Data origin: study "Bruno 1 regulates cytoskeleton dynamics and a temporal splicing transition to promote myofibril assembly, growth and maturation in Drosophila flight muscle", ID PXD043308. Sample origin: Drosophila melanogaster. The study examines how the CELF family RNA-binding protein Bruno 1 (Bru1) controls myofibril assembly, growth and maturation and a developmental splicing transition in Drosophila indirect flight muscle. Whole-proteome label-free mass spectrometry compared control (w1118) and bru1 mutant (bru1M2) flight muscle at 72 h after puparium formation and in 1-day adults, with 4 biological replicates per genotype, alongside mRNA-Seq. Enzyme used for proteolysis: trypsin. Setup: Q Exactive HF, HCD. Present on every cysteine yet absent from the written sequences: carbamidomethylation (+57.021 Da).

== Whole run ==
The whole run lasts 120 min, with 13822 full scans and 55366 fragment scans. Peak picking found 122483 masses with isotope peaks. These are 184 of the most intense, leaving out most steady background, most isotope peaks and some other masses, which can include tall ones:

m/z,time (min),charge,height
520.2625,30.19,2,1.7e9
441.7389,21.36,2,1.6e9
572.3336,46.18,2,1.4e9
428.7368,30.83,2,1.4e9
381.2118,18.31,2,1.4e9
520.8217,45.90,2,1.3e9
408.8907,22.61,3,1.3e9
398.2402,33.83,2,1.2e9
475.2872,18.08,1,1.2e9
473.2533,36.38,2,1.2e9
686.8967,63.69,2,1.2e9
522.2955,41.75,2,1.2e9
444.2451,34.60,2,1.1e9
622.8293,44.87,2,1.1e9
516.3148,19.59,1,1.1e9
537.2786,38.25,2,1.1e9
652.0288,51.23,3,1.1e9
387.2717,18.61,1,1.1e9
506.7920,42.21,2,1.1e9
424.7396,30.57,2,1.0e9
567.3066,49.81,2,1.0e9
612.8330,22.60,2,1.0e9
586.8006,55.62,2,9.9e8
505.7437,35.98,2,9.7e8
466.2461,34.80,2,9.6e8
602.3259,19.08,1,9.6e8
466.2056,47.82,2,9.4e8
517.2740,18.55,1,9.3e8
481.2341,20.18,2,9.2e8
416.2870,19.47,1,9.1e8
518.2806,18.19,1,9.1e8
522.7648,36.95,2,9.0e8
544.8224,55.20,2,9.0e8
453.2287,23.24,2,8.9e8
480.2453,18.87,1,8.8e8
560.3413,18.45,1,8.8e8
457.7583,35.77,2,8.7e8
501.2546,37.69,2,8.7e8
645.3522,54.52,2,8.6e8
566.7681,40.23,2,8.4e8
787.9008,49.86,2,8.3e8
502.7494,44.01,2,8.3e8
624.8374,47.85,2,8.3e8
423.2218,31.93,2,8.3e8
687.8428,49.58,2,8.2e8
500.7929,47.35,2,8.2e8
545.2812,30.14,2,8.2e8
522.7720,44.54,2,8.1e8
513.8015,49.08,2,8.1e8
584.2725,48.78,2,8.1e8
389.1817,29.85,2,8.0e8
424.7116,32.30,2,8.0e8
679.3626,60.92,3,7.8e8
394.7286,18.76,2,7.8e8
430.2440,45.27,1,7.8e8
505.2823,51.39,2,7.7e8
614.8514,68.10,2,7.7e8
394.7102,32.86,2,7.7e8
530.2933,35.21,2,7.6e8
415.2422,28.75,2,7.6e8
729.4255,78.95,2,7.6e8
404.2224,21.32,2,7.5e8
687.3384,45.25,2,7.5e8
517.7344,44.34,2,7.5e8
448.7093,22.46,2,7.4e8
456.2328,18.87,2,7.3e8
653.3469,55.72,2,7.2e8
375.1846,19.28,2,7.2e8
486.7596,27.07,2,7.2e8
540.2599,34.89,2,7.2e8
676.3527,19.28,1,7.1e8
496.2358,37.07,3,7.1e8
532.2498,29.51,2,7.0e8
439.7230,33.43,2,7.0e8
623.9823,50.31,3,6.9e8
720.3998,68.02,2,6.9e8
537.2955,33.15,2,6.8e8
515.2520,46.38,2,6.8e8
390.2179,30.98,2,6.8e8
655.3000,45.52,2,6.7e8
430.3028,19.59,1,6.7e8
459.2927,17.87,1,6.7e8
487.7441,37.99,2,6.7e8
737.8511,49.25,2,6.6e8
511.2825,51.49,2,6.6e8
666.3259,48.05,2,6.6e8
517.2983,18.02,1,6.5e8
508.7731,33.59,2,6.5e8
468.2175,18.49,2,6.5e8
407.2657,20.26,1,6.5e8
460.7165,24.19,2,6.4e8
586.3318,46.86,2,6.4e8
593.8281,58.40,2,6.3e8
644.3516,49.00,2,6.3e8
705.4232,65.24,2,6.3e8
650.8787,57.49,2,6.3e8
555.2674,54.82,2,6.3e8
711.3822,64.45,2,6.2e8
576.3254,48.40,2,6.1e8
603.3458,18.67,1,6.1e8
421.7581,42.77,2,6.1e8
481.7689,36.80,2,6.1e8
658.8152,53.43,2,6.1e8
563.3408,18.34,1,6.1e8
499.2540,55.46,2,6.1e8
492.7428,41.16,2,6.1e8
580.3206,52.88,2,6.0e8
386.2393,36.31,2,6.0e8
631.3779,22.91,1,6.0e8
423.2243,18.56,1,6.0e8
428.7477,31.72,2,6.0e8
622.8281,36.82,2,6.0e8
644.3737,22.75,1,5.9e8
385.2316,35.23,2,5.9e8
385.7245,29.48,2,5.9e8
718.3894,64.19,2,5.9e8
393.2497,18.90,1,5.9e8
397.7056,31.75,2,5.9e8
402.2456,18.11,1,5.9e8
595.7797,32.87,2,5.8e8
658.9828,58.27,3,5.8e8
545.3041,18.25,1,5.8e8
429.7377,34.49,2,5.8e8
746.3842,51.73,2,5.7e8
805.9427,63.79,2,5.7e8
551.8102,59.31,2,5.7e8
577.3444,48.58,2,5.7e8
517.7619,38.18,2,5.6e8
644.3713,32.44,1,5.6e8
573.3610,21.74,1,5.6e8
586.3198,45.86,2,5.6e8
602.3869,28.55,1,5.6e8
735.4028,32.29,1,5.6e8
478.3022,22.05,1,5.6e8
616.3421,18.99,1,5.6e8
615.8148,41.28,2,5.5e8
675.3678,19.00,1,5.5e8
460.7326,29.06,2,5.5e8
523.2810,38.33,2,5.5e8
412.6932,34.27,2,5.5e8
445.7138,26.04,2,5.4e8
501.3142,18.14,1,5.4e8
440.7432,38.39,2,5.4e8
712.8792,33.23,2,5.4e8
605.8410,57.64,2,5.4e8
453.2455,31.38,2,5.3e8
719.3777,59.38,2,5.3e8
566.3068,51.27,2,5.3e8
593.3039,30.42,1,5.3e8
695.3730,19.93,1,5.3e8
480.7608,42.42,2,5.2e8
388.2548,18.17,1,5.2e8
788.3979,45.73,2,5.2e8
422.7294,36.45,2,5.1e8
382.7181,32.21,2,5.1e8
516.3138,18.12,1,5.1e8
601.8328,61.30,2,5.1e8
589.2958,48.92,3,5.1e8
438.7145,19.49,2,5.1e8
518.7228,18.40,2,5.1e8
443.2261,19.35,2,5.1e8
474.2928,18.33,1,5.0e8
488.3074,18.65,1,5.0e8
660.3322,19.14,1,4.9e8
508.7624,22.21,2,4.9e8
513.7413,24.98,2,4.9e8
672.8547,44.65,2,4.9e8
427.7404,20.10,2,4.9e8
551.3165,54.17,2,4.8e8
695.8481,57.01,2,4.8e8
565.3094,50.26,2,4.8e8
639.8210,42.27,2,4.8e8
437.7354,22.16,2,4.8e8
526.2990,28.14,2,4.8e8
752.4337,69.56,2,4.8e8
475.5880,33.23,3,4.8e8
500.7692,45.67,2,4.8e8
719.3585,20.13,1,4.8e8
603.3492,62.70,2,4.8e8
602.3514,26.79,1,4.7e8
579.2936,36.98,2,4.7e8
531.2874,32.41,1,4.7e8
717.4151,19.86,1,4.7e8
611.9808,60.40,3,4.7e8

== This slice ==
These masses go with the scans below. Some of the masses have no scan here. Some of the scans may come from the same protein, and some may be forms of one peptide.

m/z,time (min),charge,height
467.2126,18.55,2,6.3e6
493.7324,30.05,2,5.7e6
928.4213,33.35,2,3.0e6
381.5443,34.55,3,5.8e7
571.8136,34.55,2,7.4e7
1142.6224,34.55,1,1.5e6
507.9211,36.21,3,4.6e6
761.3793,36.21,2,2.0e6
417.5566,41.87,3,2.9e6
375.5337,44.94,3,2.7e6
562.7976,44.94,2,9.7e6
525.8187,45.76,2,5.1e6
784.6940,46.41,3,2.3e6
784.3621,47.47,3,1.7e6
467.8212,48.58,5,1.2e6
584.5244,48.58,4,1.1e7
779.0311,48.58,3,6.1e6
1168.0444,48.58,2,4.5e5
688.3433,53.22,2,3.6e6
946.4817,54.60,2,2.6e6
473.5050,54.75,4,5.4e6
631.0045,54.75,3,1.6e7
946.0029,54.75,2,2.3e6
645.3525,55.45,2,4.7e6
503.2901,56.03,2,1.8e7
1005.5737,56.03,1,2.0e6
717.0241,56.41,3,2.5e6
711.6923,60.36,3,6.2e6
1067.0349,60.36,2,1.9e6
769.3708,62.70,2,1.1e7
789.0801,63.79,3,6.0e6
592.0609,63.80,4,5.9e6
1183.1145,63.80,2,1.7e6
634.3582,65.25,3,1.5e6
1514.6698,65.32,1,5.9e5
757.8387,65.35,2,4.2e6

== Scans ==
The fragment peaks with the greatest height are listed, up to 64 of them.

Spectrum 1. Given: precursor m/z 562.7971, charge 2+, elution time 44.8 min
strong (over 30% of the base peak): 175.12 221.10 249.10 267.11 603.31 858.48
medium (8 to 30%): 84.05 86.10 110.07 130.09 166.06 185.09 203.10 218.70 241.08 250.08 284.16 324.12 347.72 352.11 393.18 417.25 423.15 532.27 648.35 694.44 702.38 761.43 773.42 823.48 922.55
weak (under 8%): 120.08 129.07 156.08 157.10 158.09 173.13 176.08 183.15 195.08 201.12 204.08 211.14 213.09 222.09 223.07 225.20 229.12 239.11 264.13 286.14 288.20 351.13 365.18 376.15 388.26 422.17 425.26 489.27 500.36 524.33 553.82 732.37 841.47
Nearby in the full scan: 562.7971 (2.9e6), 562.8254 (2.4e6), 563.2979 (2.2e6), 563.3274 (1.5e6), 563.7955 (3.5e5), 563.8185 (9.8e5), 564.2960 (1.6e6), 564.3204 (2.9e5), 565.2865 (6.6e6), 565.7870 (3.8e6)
Interpretation: EHPLSSWIR
Conf.: 0.98
Alternative assignments: n/a
Assignments:
y7 858.48
b2-H2O 249.10
b2 267.11
y1 175.12
immonium L/I 86.10
immonium H 110.07
y5 648.35
immonium E-H2O 84.05
y6 761.43
a2 239.11
y2 288.20
y8-H2O^2 489.27
y1-NH3 158.09

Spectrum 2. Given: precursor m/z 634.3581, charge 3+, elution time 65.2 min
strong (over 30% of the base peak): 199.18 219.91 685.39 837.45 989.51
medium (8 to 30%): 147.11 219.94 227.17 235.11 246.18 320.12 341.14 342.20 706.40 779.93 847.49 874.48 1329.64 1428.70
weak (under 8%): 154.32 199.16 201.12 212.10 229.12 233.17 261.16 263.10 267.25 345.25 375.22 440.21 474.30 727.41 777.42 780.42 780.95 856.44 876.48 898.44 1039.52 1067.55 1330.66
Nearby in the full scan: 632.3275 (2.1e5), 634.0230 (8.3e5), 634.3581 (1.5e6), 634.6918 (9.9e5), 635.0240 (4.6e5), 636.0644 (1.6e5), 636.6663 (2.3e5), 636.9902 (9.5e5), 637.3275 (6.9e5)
Interpretation: LIDFGLATRLDPNEVVK with an M+1 precursor
Conf.: 0.99
Alternative assignments: n/a
Assignments:
a2 199.18
y6 685.39
y15^2 837.45
y1 147.11
y14^2 779.93
b2 227.17
y2 246.18
PNE internal 341.14
b3 342.20
DF-CO internal 235.11
y13^2 706.40
DFG internal 320.12
PN internal 212.10
LDPN internal 440.21
ID-CO internal 201.12
y3 345.25
DF internal 263.10
ID internal 229.12

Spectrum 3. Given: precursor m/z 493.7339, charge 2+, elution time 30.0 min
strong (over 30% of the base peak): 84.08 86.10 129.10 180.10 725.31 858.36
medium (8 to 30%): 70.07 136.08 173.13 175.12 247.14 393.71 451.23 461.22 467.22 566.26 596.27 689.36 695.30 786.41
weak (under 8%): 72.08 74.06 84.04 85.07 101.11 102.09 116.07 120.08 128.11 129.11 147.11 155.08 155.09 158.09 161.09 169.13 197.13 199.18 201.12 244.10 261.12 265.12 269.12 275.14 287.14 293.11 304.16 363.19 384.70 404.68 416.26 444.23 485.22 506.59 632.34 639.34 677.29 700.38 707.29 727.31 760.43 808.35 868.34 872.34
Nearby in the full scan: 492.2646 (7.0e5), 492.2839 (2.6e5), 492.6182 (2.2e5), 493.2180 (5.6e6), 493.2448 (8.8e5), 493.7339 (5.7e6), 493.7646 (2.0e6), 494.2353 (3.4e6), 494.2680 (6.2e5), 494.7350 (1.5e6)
Interpretation: KYEDFER
Conf.: 0.99
Alternative assignments: n/a
Assignments:
immonium K-NH3 84.08
y6 858.36
y5 695.30
y1 175.12
y3 451.23
immonium Y 136.08
y4 566.26
parent-NH3^2 485.22
a1 101.11
immonium F 120.08
y1-NH3 158.09
immonium E-H2O 84.04
y2-NH3 287.14
y5-H2O 677.29
y2 304.16
immonium R 129.11
Probable second peptide in the scan: LM[+15.9949]EEYER, charge 2, m/z 493.22; its peaks: y3 467.22, y4 596.27, y5 725.31, y6 872.34

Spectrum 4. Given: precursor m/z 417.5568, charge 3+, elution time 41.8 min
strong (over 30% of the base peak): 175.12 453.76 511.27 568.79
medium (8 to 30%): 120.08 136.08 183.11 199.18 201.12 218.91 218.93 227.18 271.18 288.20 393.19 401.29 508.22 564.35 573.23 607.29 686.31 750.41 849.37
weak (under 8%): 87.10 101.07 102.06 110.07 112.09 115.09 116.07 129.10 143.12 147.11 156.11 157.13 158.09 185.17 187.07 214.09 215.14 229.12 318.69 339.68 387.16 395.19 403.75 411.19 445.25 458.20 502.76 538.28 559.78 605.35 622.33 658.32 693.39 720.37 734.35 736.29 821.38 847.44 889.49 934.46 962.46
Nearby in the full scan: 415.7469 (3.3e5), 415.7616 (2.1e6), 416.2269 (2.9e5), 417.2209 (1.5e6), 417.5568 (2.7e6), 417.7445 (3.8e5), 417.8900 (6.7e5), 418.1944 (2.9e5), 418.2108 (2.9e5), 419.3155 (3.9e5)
Interpretation: LDDRGEYIIR with an M+1 precursor
Conf.: 0.99
Alternative assignments: n/a
Assignments:
y9^2 568.79
y8^2 511.27
y1 175.12
y7^2 453.76
y2 288.20
II-CO internal 199.18
immonium Y 136.08
b7 849.37
y6 750.41
y3 401.29
y4 564.35
b6 686.31
a2 201.12
y2-NH3 271.18
II internal 227.18
y9-H2O^2 559.78
y1-NH3 158.09
a7 821.38
y8-NH3^2 502.76
GE internal 187.07
DRGE internal 458.20
y7-NH3^2 445.25
b8 962.46
a6 658.32
immonium R-NH3 112.09
y5 693.39
immonium E 102.06
b9^2 538.28
DDR internal 387.16
b2 229.12
y7-NH3 889.49

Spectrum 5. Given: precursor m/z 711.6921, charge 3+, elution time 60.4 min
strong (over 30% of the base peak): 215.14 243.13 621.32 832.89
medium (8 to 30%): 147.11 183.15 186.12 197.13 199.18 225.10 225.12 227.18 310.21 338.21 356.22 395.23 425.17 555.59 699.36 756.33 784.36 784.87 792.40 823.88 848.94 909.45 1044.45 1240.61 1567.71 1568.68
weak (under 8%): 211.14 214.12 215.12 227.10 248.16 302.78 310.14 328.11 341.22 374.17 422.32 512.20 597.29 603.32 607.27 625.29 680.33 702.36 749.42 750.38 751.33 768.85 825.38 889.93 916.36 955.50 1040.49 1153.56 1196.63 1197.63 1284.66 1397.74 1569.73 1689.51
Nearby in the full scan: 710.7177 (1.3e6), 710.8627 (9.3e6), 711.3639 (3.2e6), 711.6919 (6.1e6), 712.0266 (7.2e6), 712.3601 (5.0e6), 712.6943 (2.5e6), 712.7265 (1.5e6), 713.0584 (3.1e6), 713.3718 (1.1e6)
Interpretation: ELILPPDDSLMCKPEFTK
Conf.: 0.99
Alternative assignments: n/a
Assignments:
y14^2 832.89
b2 243.13
a2 215.14
y5 621.32
b3 356.22
PPDD internal 425.17
y13^2 13C 784.87
LI-CO internal 199.18
b3-H2O 338.21
y13^2 784.36
y13 1567.71
b2-H2O 225.12
y3 395.23
y14-H2O^2 823.88
LI internal 227.18
y7 909.45
LP-CO internal 183.15
y10 1240.61
y1 147.11
y2 248.16
PE internal 227.10
y8 1040.49
y5-H2O 603.32
y6 749.42
PPDDSL internal 625.29
PDD internal 328.11
PPD internal 310.14
LP internal 211.14
PPDDS internal 512.20
PEF internal 374.17
y9 1153.56

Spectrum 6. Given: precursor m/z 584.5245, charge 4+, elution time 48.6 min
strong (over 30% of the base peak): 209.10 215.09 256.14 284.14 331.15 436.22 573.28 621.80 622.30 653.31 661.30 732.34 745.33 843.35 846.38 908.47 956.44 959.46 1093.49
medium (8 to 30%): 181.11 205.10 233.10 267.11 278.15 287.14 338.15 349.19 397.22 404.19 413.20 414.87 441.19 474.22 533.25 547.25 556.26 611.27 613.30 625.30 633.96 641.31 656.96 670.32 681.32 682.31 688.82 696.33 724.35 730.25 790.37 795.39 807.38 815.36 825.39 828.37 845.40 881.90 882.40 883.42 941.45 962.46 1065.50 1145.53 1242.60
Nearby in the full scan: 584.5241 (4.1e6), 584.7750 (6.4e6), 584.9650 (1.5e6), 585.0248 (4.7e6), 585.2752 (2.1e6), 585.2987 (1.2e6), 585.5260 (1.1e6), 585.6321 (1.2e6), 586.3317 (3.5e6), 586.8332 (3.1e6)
Interpretation: MTAHECLLHPWLTGDHSAMK
Conf.: 0.99
Alternative assignments: n/a
Assignments:
PW internal 284.14
y8 846.38
PW-CO internal 256.14
y9 959.46
b8 956.44
b7 843.35
y5 573.28
y7 745.33
y4 436.22
y11^2 13C 622.30
y11^2 621.80
b2-H2O 215.09
b9 1093.49
AH internal 209.10
y11 1242.60
a2 205.10
y2 278.15
PWLTGD internal 670.32
b15^2 13C 882.40
b9^2 547.25
y11^3 414.87
y12-H2O^2 681.32
PWL internal 397.22
y9-H2O 941.45
y5^2 287.14
b15^2 881.90
b4 441.19
y5-NH3 556.26
b16^3 633.96
a7 815.36
AH-CO internal 181.11
y11-NH3^2 613.30
y8-H2O 828.37
a9 1065.50
y15^2 883.42
b2 233.10
HE internal 267.11
AHE internal 338.15
a4 413.20
y3 349.19
b11^2 688.82

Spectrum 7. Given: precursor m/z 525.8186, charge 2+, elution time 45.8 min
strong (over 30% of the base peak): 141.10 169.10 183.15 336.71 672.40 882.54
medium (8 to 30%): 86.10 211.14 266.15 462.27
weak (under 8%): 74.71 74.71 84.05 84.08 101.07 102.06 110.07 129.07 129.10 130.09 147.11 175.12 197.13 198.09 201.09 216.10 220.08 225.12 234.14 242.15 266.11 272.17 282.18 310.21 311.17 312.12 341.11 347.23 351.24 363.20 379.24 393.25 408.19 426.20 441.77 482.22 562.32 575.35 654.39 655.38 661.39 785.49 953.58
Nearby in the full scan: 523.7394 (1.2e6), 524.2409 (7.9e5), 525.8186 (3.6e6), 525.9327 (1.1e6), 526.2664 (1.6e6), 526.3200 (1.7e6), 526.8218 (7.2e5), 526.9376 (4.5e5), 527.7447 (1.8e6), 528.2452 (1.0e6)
Interpretation: PAPLPIVTSR
Conf.: 0.99
Alternative assignments: n/a
Assignments:
y6 672.40
PL-CO internal 183.15
y6^2 336.71
a2 141.10
y8 882.54
b2 169.10
PL internal 211.14
immonium L/I 86.10
y4 462.27
b3 266.15
y5 575.35
y7 785.49
y1 175.12
y9 953.58
y3 363.20
b4 379.24
a4 351.24
y7^2 393.25
PIV internal 310.21
APL internal 282.18
y6-NH3 655.38
y8^2 441.77

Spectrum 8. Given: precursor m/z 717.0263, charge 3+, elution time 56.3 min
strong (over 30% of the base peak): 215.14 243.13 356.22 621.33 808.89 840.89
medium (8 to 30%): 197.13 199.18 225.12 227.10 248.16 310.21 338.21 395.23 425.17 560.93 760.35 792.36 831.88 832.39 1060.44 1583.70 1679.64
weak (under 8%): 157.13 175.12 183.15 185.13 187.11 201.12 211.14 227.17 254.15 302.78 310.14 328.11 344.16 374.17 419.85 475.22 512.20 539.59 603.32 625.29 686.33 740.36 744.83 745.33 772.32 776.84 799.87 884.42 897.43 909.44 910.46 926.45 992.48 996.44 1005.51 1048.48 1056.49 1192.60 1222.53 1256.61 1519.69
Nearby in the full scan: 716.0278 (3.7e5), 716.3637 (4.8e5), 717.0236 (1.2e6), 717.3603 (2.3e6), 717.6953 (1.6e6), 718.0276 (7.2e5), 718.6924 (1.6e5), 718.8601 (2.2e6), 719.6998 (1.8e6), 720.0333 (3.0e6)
Against scan 5, the neutral mass is about 16.00 Da heavier. Shared peaks include scan 5's b2, b3, y2, y3 and y5. Shifted by that mass, divided by the ion's charge: scan 5's y8 to 1056.49, y10 to 1256.61, y13^2 to 792.36, y14^2 to 840.89.
Interpretation: ELILPPDDSLM[+15.9949]CKPEFTK
Conf.: 0.99
Alternative assignments: n/a
Assignments:
y14^2 840.89
b2 243.13
a2 215.14
y14-CH4SO^2 808.89
b3 356.22
y5 621.33
y13^2 792.36
b2-H2O 225.12
PPDD internal 425.17
b3-H2O 338.21
y14-H2O^2 13C 832.39
y3 395.23
y14-H2O^2 831.88
y2 248.16
LI-CO internal 199.18
PE internal 227.10
LP-CO internal 183.15
LI internal 227.17
y8-CH4SO 992.48
y10 1256.61
PDD internal 328.11
PPD internal 310.14
y11^2 686.33
PPDDSL internal 625.29
y15^2 897.43
PEF internal 374.17
y8 1056.49
SL internal 201.12
y10-CH4SO 1192.60
y5-H2O 603.32
LP internal 211.14
PPDDS internal 512.20
PEFT internal 475.22

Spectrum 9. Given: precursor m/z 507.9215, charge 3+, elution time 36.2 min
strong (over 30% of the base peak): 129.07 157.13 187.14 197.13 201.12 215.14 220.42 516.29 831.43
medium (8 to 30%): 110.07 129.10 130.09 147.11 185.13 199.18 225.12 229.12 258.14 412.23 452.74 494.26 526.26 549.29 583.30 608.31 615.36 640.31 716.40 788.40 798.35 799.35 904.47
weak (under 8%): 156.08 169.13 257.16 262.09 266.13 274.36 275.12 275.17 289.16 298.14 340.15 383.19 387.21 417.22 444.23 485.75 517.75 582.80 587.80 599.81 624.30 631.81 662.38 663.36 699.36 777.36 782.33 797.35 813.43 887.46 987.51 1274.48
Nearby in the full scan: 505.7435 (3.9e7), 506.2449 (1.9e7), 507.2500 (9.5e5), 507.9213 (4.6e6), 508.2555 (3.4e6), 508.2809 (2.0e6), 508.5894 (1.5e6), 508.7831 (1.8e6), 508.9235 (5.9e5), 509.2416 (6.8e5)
Interpretation: EIDIM[+15.9949]NQLHHQK
Conf.: 0.99
Alternative assignments: n/a
Assignments:
a2 215.14
y8^2 526.26
y3 412.23
y10-CH4SO^2 608.31
y4 549.29
immonium H 110.07
y10^2 640.31
b2-H2O 225.12
y2-NH3 258.14
y1-H2O 129.10
y8-CH4SO^2 494.26
y1 147.11
y7^2 452.74
y1-NH3 130.09
y7 904.47
y9^2 13C 583.30
y9^2 582.80
y2 275.17
y5 662.38
b3-H2O 340.15
y2-H2O 257.16
y7-NH3 887.46
y7-NH3^2 444.23
y8-NH3^2 517.75
y6-NH3^2 387.21
y10-NH3^2 631.81
b10^2 624.30

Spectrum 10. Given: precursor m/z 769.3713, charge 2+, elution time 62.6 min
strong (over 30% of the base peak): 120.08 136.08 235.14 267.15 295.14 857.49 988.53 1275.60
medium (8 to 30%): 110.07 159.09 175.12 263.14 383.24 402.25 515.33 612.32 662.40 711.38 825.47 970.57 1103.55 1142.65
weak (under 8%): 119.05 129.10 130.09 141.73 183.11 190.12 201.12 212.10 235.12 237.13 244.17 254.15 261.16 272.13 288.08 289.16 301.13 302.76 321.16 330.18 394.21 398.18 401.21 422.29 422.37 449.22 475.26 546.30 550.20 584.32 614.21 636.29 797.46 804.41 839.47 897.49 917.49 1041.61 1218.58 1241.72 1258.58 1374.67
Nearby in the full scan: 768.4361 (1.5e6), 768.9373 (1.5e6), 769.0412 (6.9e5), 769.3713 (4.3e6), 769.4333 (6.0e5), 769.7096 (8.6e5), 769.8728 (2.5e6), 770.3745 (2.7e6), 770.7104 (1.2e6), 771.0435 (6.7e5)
Interpretation: YVGDDYYFIINR
Conf.: 0.99
Alternative assignments: n/a
Assignments:
immonium Y 136.08
a2 235.14
y10 1275.60
immonium F 120.08
y7 988.53
y5 662.40
y6 825.47
y8 1103.55
b2 263.14
y3 402.25
y1 175.12
y4 515.33
y2 289.16
y9 1218.58
y11 1374.67
y2-NH3 272.13
GDD internal 288.08
FI internal 261.16
y10-NH3 1258.58

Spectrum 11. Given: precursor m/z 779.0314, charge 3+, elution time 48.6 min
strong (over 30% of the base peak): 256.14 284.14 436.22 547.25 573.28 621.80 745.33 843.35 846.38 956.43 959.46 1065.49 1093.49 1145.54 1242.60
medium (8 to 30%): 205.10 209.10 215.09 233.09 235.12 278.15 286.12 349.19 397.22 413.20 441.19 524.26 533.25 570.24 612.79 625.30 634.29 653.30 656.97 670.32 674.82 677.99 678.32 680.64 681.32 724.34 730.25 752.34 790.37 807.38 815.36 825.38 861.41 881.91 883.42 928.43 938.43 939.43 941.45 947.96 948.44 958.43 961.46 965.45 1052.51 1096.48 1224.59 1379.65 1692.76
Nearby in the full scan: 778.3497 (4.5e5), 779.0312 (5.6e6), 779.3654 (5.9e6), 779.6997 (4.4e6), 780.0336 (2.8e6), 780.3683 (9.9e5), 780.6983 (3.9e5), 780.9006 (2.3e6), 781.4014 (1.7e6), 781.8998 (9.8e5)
The same neutral mass as scan 6, in a different charge state and at about the same time. Recurring here: scan 6's y4, y5, y7, y8, y9, y11, y11^2 and y15^2.
Interpretation: MTAHECLLHPWLTGDHSAMK
Conf.: 0.99
Alternative assignments: n/a
Assignments:
y11 1242.60
b8 956.43
y9 959.46
y8 846.38
PW internal 284.14
y5 573.28
b9 1093.49
y11^2 621.80
b7 843.35
PW-CO internal 256.14
y10 1145.54
a9 1065.49
y7 745.33
b9^2 547.25
y4 436.22
y2 278.15
y17^3 13C 678.32
b4 441.19
a4 413.20
b5 570.24
y12-H2O^2 681.32
y3 349.19
b15^2 881.91
b2-H2O 215.09
PWLTGD internal 670.32
a2 205.10
y11-H2O 1224.59
y16^2 947.96
y9-H2O 941.45
a8 928.43
y17^3 677.99
b2 233.09
PWL internal 397.22
y16-NH3^2 939.43
AH internal 209.10
y15^2 883.42
b8-H2O 938.43
HP internal 235.12
b3-H2O 286.12
a7 815.36
y11-H2O^2 612.79
y12 1379.65

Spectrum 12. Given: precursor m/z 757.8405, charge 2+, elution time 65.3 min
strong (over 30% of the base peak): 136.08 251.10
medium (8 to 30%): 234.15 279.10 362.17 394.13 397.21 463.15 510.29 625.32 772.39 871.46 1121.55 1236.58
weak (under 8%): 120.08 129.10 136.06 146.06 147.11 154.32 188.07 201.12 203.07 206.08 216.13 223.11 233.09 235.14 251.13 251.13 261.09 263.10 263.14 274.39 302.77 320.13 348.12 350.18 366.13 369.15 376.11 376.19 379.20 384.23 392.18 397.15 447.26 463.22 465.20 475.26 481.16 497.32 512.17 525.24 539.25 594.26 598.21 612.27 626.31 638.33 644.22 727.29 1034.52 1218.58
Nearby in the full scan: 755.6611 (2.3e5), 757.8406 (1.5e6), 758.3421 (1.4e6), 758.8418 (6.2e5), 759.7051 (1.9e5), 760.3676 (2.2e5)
Interpretation: DYDSYVFDIYSK
Conf.: 0.99
Alternative assignments: n/a
Assignments:
a2 251.10
immonium Y 136.08
b2 279.10
y6 772.39
y3 397.21
y7 871.46
b3 394.13
y4 510.29
y2 234.15
y10 1236.58
b4-H2O 463.15
y5 625.32
VFD internal 362.17
y9 1121.55
y8 1034.52
a3 366.13
y1-H2O 129.10
b4 481.16
y1 147.11
FDI internal 376.19
DS internal 203.07
DSYV internal 465.20
YVFD internal 525.24
y2-H2O 216.13
y10-H2O 1218.58
FD internal 263.10
VFDI internal 475.26
b3-H2O 376.11
b2-H2O 261.09
FDIY internal 539.25
DIY internal 392.18
immonium F 120.08
b5 644.22

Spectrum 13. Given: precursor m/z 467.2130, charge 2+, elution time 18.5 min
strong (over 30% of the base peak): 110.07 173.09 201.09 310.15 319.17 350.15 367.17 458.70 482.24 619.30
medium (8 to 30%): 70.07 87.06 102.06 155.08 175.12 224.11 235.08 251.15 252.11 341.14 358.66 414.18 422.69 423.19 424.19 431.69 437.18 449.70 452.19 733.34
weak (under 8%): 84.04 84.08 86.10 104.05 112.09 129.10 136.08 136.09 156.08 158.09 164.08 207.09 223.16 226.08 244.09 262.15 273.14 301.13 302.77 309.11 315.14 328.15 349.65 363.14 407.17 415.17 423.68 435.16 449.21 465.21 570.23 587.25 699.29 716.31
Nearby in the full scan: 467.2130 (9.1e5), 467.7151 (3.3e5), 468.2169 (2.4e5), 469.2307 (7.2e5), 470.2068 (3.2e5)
Interpretation: AENHYGSR
Conf.: 0.99
Alternative assignments: n/a
Assignments:
y4 482.24
y3 319.17
a2 173.09
immonium H 110.07
y5^2 310.15
y6^2 367.17
b2 201.09
y5 619.30
parent-NH3^2 458.70
y6 733.34
a4 424.19
y1 175.12
y6-NH3^2 358.66
NH internal 252.11
y7-H2O^2 422.69
immonium N 87.06
immonium E 102.06
y7^2 431.69
NH-CO internal 224.11
b4 452.19
NHY internal 415.17
y1-NH3 158.09
immonium R-NH3 112.09
y6-NH3 716.31
y2 262.15
y4-NH3 465.21
EN-H2O internal 226.08
immonium E-H2O 84.04
HY internal 301.13
EN internal 244.09
HY-CO internal 273.14
immonium Y 136.08
b4-NH3 435.16

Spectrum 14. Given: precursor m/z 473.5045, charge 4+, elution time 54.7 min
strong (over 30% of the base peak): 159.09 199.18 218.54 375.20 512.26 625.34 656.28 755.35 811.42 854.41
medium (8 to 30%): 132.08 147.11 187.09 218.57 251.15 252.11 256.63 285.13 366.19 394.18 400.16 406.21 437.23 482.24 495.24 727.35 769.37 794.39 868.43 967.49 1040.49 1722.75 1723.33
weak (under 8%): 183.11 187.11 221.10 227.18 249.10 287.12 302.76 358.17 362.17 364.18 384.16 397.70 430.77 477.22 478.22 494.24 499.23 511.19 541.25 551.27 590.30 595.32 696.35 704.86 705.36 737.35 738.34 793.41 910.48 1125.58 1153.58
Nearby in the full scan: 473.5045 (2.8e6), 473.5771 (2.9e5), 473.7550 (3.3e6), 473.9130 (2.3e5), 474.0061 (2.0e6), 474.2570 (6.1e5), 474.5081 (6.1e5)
Interpretation: IIGAQHFDVVWLHNNK
Conf.: 0.99
Alternative assignments: n/a
Assignments:
immonium W 159.09
y4 512.26
a2 199.18
y6 811.42
y5 625.34
y3 375.20
HN internal 252.11
WLH internal 437.23
LH internal 251.15
y4-NH3 495.24
GAQH internal 394.18
HF internal 285.13
y6-NH3 794.39
y4^2 256.63
HFD internal 400.16
y1 147.11
y6^2 406.21
b2 227.18
y7 910.48
y6-NH3^2 397.70
y3-NH3 358.17
FDV internal 362.17
WLHN internal 551.27
HFDV internal 499.23
y11^2 13C 705.36
y11-NH3^2 696.35
y11^2 704.86

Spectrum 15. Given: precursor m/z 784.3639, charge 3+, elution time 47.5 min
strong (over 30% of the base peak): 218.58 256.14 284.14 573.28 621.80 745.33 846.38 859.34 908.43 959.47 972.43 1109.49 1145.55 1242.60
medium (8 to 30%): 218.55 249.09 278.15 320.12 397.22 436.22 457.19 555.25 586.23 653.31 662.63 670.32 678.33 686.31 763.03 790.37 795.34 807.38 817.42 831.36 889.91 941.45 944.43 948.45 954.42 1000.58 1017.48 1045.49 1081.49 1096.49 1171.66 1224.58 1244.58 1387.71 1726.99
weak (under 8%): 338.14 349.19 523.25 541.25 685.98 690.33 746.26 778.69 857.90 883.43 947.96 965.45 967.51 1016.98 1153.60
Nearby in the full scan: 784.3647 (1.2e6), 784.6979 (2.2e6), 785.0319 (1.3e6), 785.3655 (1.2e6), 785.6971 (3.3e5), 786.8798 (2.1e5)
Relative to scan 11, this peptide measures about 16.00 Da heavier. Recurring here: scan 11's y7, y8, y9, y10, y11, y11^2, y15^2 and y16^2. Moved by the same mass: scan 11's b2 to 249.09, b4 to 457.19, b5 to 586.23, b7 to 859.34, b8 to 972.43.
Interpretation: M[+15.9949]TAHECLLHPWLTGDHSAMK
Conf.: 0.99
Alternative assignments: n/a
Assignments:
y11 1242.60
b8 972.43
y9 959.47
y8 846.38
PW internal 284.14
y5 573.28
y11^2 621.80
b7 859.34
b8-CH4SO 908.43
b9 1109.49
PW-CO internal 256.14
y10 1145.55
y7 745.33
b2 249.09
b9^2 555.25
a9 1081.49
b9-CH4SO 1045.49
y2 278.15
y4 436.22
a8 944.43
PWLTGD internal 670.32
y11-H2O 1224.58
b15^2 889.91
PWL internal 397.22
parent-CH4SO^3 763.03
b5 586.23
b4 457.19
b8-H2O 954.42
b3 320.12
y9-H2O 941.45
y12^2 690.33
y3 349.19
y16^2 947.96
parent-NH3^3 778.69
y15^2 883.43
AHE internal 338.14
b6 746.26

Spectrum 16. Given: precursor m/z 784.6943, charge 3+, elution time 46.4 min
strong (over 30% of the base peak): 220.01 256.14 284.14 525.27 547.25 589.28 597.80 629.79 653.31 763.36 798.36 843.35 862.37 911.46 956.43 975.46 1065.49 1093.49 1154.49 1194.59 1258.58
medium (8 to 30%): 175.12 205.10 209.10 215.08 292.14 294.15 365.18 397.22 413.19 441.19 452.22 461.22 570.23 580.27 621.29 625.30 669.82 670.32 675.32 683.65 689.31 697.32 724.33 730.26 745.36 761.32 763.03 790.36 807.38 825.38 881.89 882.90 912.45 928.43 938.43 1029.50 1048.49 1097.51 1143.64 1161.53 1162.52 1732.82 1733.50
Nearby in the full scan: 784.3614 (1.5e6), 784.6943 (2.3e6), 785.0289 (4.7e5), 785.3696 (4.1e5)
Interpretation: MTAHECLLHPWLTGDHSAM[+15.9949]K with an M+1 precursor
Conf.: 0.99
Alternative assignments: n/a
Assignments:
b8 956.43
PW internal 284.14
y11 1258.58
y11-CH4SO 1194.59
b9 1093.49
y11^2 629.79
b7 843.35
y5 589.28
PW-CO internal 256.14
y9 975.46
y8 862.37
a9 1065.49
y5-CH4SO 525.27
b9^2 547.25
parent-CH4SO^3 13C 763.36
y11-CH4SO^2 597.80
b5 570.23
a4 413.19
y10 1161.53
y4 452.22
y2 294.15
y7 761.32
PWLTGD internal 670.32
b4 441.19
PWL internal 397.22
y15-NH3^2 882.90
b6 730.26
b2-H2O 215.08
b8-H2O 938.43
y12-H2O^2 689.31
AH internal 209.10
y3 365.18
y7-CH4SO 697.32
parent-CH4SO^3 763.03
b12^2 745.36
a8 928.43
b15^2 881.89
a2 205.10

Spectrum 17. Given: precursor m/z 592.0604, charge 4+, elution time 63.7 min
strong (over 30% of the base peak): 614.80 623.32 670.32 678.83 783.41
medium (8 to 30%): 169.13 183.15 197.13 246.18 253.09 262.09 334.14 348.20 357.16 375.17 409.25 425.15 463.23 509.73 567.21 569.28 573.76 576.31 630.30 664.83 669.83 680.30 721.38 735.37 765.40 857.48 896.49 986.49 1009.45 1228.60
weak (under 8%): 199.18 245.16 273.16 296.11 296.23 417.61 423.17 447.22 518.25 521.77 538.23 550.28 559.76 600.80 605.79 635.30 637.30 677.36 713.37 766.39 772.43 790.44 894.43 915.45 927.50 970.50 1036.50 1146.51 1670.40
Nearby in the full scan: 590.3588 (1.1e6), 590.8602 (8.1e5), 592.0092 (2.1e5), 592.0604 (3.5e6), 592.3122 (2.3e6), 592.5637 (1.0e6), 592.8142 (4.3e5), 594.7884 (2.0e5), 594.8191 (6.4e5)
Interpretation: PLHDLTIHDGEQLILTCYVK
Conf.: 0.99
Alternative assignments: n/a
Assignments:
b12^2 678.83
y6 783.41
y5 670.32
b11^2 614.80
y4 569.28
y7 896.49
b13^2 735.37
a2 183.15
b3 348.20
y3 409.25
b4 463.23
TCY internal 425.15
HD internal 253.09
TC internal 262.09
LTC-H2O internal 357.16
b11 1228.60
b12-H2O^2 669.83
y6-H2O 765.40
LTC internal 375.17
y2 246.18
b5 576.31
b9^2 521.77
b7-H2O 772.43
b11-H2O^2 605.79
b7 790.44
b10^2 550.28
b8 927.50
LTCY internal 538.23
b6 677.36
CYV internal 423.17

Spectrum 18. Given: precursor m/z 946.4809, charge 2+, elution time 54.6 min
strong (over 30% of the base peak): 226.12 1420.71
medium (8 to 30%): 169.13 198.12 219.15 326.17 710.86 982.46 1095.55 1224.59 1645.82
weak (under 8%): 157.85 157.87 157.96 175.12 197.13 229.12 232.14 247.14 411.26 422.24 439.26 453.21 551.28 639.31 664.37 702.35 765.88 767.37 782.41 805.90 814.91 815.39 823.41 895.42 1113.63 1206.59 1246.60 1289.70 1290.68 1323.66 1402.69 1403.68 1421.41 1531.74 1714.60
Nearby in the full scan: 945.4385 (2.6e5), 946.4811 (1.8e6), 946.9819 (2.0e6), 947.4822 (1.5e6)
Interpretation: FVPQPVEISQQSVYDR
Conf.: 0.99
Alternative assignments: n/a
Assignments:
y12 1420.71
PQ internal 226.12
y8 982.46
y10 1224.59
y12^2 710.86
y9 1095.55
PQ-CO internal 198.12
PVE internal 326.17
y14 1645.82
a2 219.15
VP-CO internal 169.13
y1 175.12
y14^2 823.41
VP internal 197.13
y11 1323.66
y3 453.21
y13-H2O^2 765.88
y6 767.37
y7 895.42
PVEI internal 439.26
y5 639.31
y14-NH3^2 814.91
PQPVE internal 551.28
b2 247.14
VPQP internal 422.24
y12-NH3 1403.68
PQPVEI internal 664.37
y13-NH3 1531.74
y12-NH3^2 702.35
VE internal 229.12
y12-H2O 1402.69

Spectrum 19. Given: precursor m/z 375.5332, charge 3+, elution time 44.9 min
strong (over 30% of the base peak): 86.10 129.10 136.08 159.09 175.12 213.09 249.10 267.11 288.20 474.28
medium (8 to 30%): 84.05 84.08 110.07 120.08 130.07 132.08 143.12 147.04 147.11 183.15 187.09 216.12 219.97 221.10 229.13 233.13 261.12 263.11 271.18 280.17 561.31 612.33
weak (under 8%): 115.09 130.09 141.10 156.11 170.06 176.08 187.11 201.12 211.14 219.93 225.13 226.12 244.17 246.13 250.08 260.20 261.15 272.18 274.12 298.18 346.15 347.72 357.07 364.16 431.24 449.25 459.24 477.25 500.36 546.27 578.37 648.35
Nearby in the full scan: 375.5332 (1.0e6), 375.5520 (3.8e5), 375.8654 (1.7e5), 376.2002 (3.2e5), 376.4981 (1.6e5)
The same neutral mass as scan 1, at another charge and at about the same time. Recurring here: scan 1's b2, y1, y2 and y5.
Interpretation: EHPLSSWIR
Conf.: 0.99
Alternative assignments: n/a
Assignments:
y2 288.20
b2-H2O 249.10
immonium W 159.09
y1 175.12
b2 267.11
immonium L/I 86.10
y3 474.28
y4 561.31
y3-NH3^2 229.13
PL-CO internal 183.15
immonium H 110.07
y2-NH3 271.18
PLS-H2O internal 280.17
immonium E-H2O 84.05
b5-H2O 546.27
PL internal 211.14
b3-H2O 346.15
SW-CO internal 246.13
b4-H2O 459.24
y5 648.35
PLS internal 298.18
LS internal 201.12
b3 364.16
b4 477.25
a4 449.25
SW internal 274.12

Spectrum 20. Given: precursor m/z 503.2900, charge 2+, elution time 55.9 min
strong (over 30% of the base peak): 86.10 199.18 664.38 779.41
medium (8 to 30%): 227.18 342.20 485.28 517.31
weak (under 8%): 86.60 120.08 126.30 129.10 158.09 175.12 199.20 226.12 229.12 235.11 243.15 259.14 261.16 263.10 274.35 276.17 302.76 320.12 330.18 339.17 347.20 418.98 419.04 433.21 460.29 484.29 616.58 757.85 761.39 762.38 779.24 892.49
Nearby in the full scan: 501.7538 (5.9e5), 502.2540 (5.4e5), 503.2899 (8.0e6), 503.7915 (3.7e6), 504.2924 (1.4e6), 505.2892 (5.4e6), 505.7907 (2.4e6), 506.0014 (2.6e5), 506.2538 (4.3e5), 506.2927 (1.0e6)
Interpretation: LIDFGLATR
Conf.: 0.99
Alternative assignments: n/a
Assignments:
immonium L/I 86.10
y7 779.41
a2 199.18
y6 664.38
y5 517.31
b2 227.18
b3 342.20
y1 175.12
y8 892.49
y3 347.20
DF-CO internal 235.11
immonium F 120.08
DFG internal 320.12
y3-NH3 330.18
ID internal 229.12
y7-H2O 761.39
y4 460.29
y7-NH3 762.38
y2-NH3 259.14
y2 276.17
IDFG internal 433.21
y1-NH3 158.09
DF internal 263.10

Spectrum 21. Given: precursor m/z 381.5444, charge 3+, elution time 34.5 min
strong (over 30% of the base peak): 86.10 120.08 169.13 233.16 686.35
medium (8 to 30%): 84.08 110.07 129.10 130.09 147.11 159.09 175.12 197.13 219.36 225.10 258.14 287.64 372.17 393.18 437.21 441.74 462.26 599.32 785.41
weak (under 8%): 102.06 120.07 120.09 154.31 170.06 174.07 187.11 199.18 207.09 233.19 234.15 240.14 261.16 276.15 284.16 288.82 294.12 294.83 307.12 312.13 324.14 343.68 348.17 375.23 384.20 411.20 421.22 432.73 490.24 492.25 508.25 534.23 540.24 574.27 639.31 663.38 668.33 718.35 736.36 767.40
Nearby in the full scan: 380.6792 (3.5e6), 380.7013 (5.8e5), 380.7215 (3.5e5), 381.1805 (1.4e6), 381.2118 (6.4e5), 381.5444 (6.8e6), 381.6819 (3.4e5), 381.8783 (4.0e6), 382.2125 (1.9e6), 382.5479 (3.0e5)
Interpretation: FIPVSHSVEK
Conf.: 0.99
Alternative assignments: n/a
Assignments:
immonium F 120.08
immonium L/I 86.10
a2 233.16
PV-CO internal 169.13
y6 686.35
y1 147.11
immonium K-NH3 84.08
y1-H2O 129.10
y4 462.26
y1-NH3 130.09
y7 785.41
SH internal 225.10
immonium H 110.07
PV internal 197.13
y8^2 441.74
y5 599.32
y2-H2O 258.14
VSHS internal 411.20
b2 261.16
SHS internal 312.13
SHS-H2O internal 294.12
y6^2 343.68
y2 276.15
y8^3 294.83
VS internal 187.11
y8-H2O^2 432.73
y3 375.23
PVS internal 284.16
immonium E 102.06
y6-H2O 668.33
y7-H2O^2 384.20
PVSH internal 421.22
SH-H2O internal 207.09

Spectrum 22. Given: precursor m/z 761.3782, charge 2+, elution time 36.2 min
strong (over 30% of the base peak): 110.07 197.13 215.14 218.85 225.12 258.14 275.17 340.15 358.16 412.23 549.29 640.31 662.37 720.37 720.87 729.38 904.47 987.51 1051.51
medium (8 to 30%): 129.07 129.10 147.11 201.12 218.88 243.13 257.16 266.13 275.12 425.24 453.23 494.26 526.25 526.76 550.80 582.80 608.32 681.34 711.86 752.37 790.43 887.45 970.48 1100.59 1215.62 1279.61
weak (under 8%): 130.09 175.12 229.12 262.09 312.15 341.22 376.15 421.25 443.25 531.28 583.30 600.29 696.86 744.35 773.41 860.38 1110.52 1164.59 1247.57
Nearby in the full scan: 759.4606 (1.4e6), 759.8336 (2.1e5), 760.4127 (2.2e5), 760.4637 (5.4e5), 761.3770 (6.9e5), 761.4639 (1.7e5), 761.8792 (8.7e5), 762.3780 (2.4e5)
The same neutral mass as scan 9, at another charge and at about the same time. The peaks in common include scan 9's y2, y3, y4, y5, y7, y8^2, y9^2 and y10^2.
Interpretation: EIDIM[+15.9949]NQLHHQK
Conf.: 0.99
Alternative assignments: n/a
Assignments:
a2 215.14
y3 412.23
b3-H2O 340.15
y4 549.29
y8-CH4SO 987.51
b3 358.16
y7 904.47
parent-CH4SO^2 729.38
y8 1051.51
y5 662.37
y2 275.17
y10^2 640.31
y2-NH3 258.14
immonium H 110.07
b2-H2O 225.12
HQ internal 266.13
y2-H2O 257.16
parent-H2O^2 752.37
y1-H2O 129.10
y9^2 582.80
ID-CO internal 201.12
b4-H2O 453.23
y10-CH4SO^2 608.32
y10 1279.61
y9-CH4SO^2 550.80
y10-CH4SO 1215.62
y8-CH4SO^2 494.26
y6 790.43
y1 147.11
HH internal 275.12
y8^2 13C 526.76
y8^2 526.25
y7-NH3 887.45
y9-CH4SO 1100.59
b2 243.13
y1-NH3 130.09
ID internal 229.12
y9 1164.59
y6-NH3 773.41
y4-H2O 531.28
DIM[+15.9949] internal 376.15
b10 1247.57
M[+15.9949]N internal 262.09
b7 860.38
y11^2 696.86
b9 1110.52

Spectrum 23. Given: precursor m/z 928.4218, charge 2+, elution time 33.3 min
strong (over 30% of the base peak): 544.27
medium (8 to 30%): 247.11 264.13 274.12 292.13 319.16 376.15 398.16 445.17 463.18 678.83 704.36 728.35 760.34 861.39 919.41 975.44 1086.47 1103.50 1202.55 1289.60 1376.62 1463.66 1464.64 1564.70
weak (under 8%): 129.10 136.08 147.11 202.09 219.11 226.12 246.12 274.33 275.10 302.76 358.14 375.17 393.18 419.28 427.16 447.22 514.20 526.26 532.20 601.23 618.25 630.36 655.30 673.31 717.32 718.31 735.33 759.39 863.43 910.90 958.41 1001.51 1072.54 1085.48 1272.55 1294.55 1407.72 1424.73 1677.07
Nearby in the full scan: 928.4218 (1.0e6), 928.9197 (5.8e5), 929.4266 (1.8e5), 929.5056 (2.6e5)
Interpretation: QYTSSSVQNTSEPQGDK
Conf.: 0.99
Alternative assignments: n/a
Assignments:
y5 544.27
a2 264.13
y9 975.44
y10-NH3 1086.47
y10 1103.50
y7 760.34
b3-NH3 376.15
parent-H2O^2 919.41
y15 1564.70
y3 319.16
y8 861.39
y12 1289.60
b2 292.13
y14 1463.66
PQGD internal 398.16
y13 1376.62
y11 1202.55
b4-NH3 463.18
b2-H2O 274.12
b2-NH3 275.10
y5-H2O 526.26
b3 393.18
y6 673.31
b3-H2O 375.17
y6-H2O 655.30
y10-H2O 1085.48
PQ internal 226.12
immonium Y 136.08
b12-H2O 1294.55
y9-NH3 958.41
y1 147.11
y4 447.22
y1-H2O 129.10
b7-H2O 735.33

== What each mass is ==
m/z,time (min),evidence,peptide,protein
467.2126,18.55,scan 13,AENHYGSR,"Bent, isoform I (L0MN91)"
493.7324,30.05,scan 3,KYEDFER,"Bent, isoform I (L0MN91)"
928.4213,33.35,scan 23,QYTSSSVQNTSEPQGDK,"Bent, isoform I (L0MN91)"
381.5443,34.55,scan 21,FIPVSHSVEK,"Bent, isoform I (L0MN91)"
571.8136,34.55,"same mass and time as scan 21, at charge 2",FIPVSHSVEK,"Bent, isoform I (L0MN91)"
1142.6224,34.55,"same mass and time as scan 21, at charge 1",FIPVSHSVEK,"Bent, isoform I (L0MN91)"
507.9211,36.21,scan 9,EIDIM[+15.9949]NQLHHQK,"Bent, isoform I (L0MN91)"
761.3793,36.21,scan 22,EIDIM[+15.9949]NQLHHQK,"Bent, isoform I (L0MN91)"
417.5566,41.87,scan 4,LDDRGEYIIR with an M+1 precursor,"Bent, isoform I (L0MN91)"
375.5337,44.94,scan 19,EHPLSSWIR,"Bent, isoform I (L0MN91)"
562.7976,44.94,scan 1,EHPLSSWIR,"Bent, isoform I (L0MN91)"
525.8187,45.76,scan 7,PAPLPIVTSR,"Bent, isoform I (L0MN91)"
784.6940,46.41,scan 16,MTAHECLLHPWLTGDHSAM[+15.9949]K with an M+1 precursor,"Bent, isoform I (L0MN91)"
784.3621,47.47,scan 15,M[+15.9949]TAHECLLHPWLTGDHSAMK,"Bent, isoform I (L0MN91)"
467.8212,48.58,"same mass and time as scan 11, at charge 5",MTAHECLLHPWLTGDHSAMK,"Bent, isoform I (L0MN91)"
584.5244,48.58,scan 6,MTAHECLLHPWLTGDHSAMK,"Bent, isoform I (L0MN91)"
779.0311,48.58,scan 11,MTAHECLLHPWLTGDHSAMK,"Bent, isoform I (L0MN91)"
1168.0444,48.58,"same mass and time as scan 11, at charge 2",MTAHECLLHPWLTGDHSAMK,"Bent, isoform I (L0MN91)"
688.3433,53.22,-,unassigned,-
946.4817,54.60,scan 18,FVPQPVEISQQSVYDR,"Bent, isoform I (L0MN91)"
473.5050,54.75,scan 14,IIGAQHFDVVWLHNNK,"Bent, isoform I (L0MN91)"
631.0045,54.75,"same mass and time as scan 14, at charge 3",IIGAQHFDVVWLHNNK,"Bent, isoform I (L0MN91)"
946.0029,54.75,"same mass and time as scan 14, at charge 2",IIGAQHFDVVWLHNNK,"Bent, isoform I (L0MN91)"
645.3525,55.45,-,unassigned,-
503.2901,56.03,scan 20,LIDFGLATR,"Bent, isoform I (L0MN91)"
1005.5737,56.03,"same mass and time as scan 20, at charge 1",LIDFGLATR,"Bent, isoform I (L0MN91)"
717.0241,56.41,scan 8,ELILPPDDSLM[+15.9949]CKPEFTK,"Bent, isoform I (L0MN91)"
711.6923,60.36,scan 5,ELILPPDDSLMCKPEFTK,"Bent, isoform I (L0MN91)"
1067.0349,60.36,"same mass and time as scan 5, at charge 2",ELILPPDDSLMCKPEFTK,"Bent, isoform I (L0MN91)"
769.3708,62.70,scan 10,YVGDDYYFIINR,"Bent, isoform I (L0MN91)"
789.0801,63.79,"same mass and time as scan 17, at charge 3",PLHDLTIHDGEQLILTCYVK,"Bent, isoform I (L0MN91)"
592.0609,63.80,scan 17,PLHDLTIHDGEQLILTCYVK,"Bent, isoform I (L0MN91)"
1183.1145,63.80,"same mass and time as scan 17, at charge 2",PLHDLTIHDGEQLILTCYVK,"Bent, isoform I (L0MN91)"
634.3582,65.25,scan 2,LIDFGLATRLDPNEVVK with an M+1 precursor,"Bent, isoform I (L0MN91)"
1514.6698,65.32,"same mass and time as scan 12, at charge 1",DYDSYVFDIYSK,"Bent, isoform I (L0MN91)"
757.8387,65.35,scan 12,DYDSYVFDIYSK,"Bent, isoform I (L0MN91)"

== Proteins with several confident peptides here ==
- Scans 1, 2, 3, 4, 5, 6, 7, 8, 9, 10, 11, 12, 13, 14, 15, 16, 17, 18, 19, 20, 21, 22 and 23: 17 peptides of Bent, isoform I (bt, L0MN91). These scans cover residues 7810-7818, 7894-7921, 7952-7961, 7967-7978, 8061-8077, 8166-8185, 8203-8209, 8295-8306, 8309-8326, 8489-8515, 8552-8589 and 8696-8711 of its 8866 residues.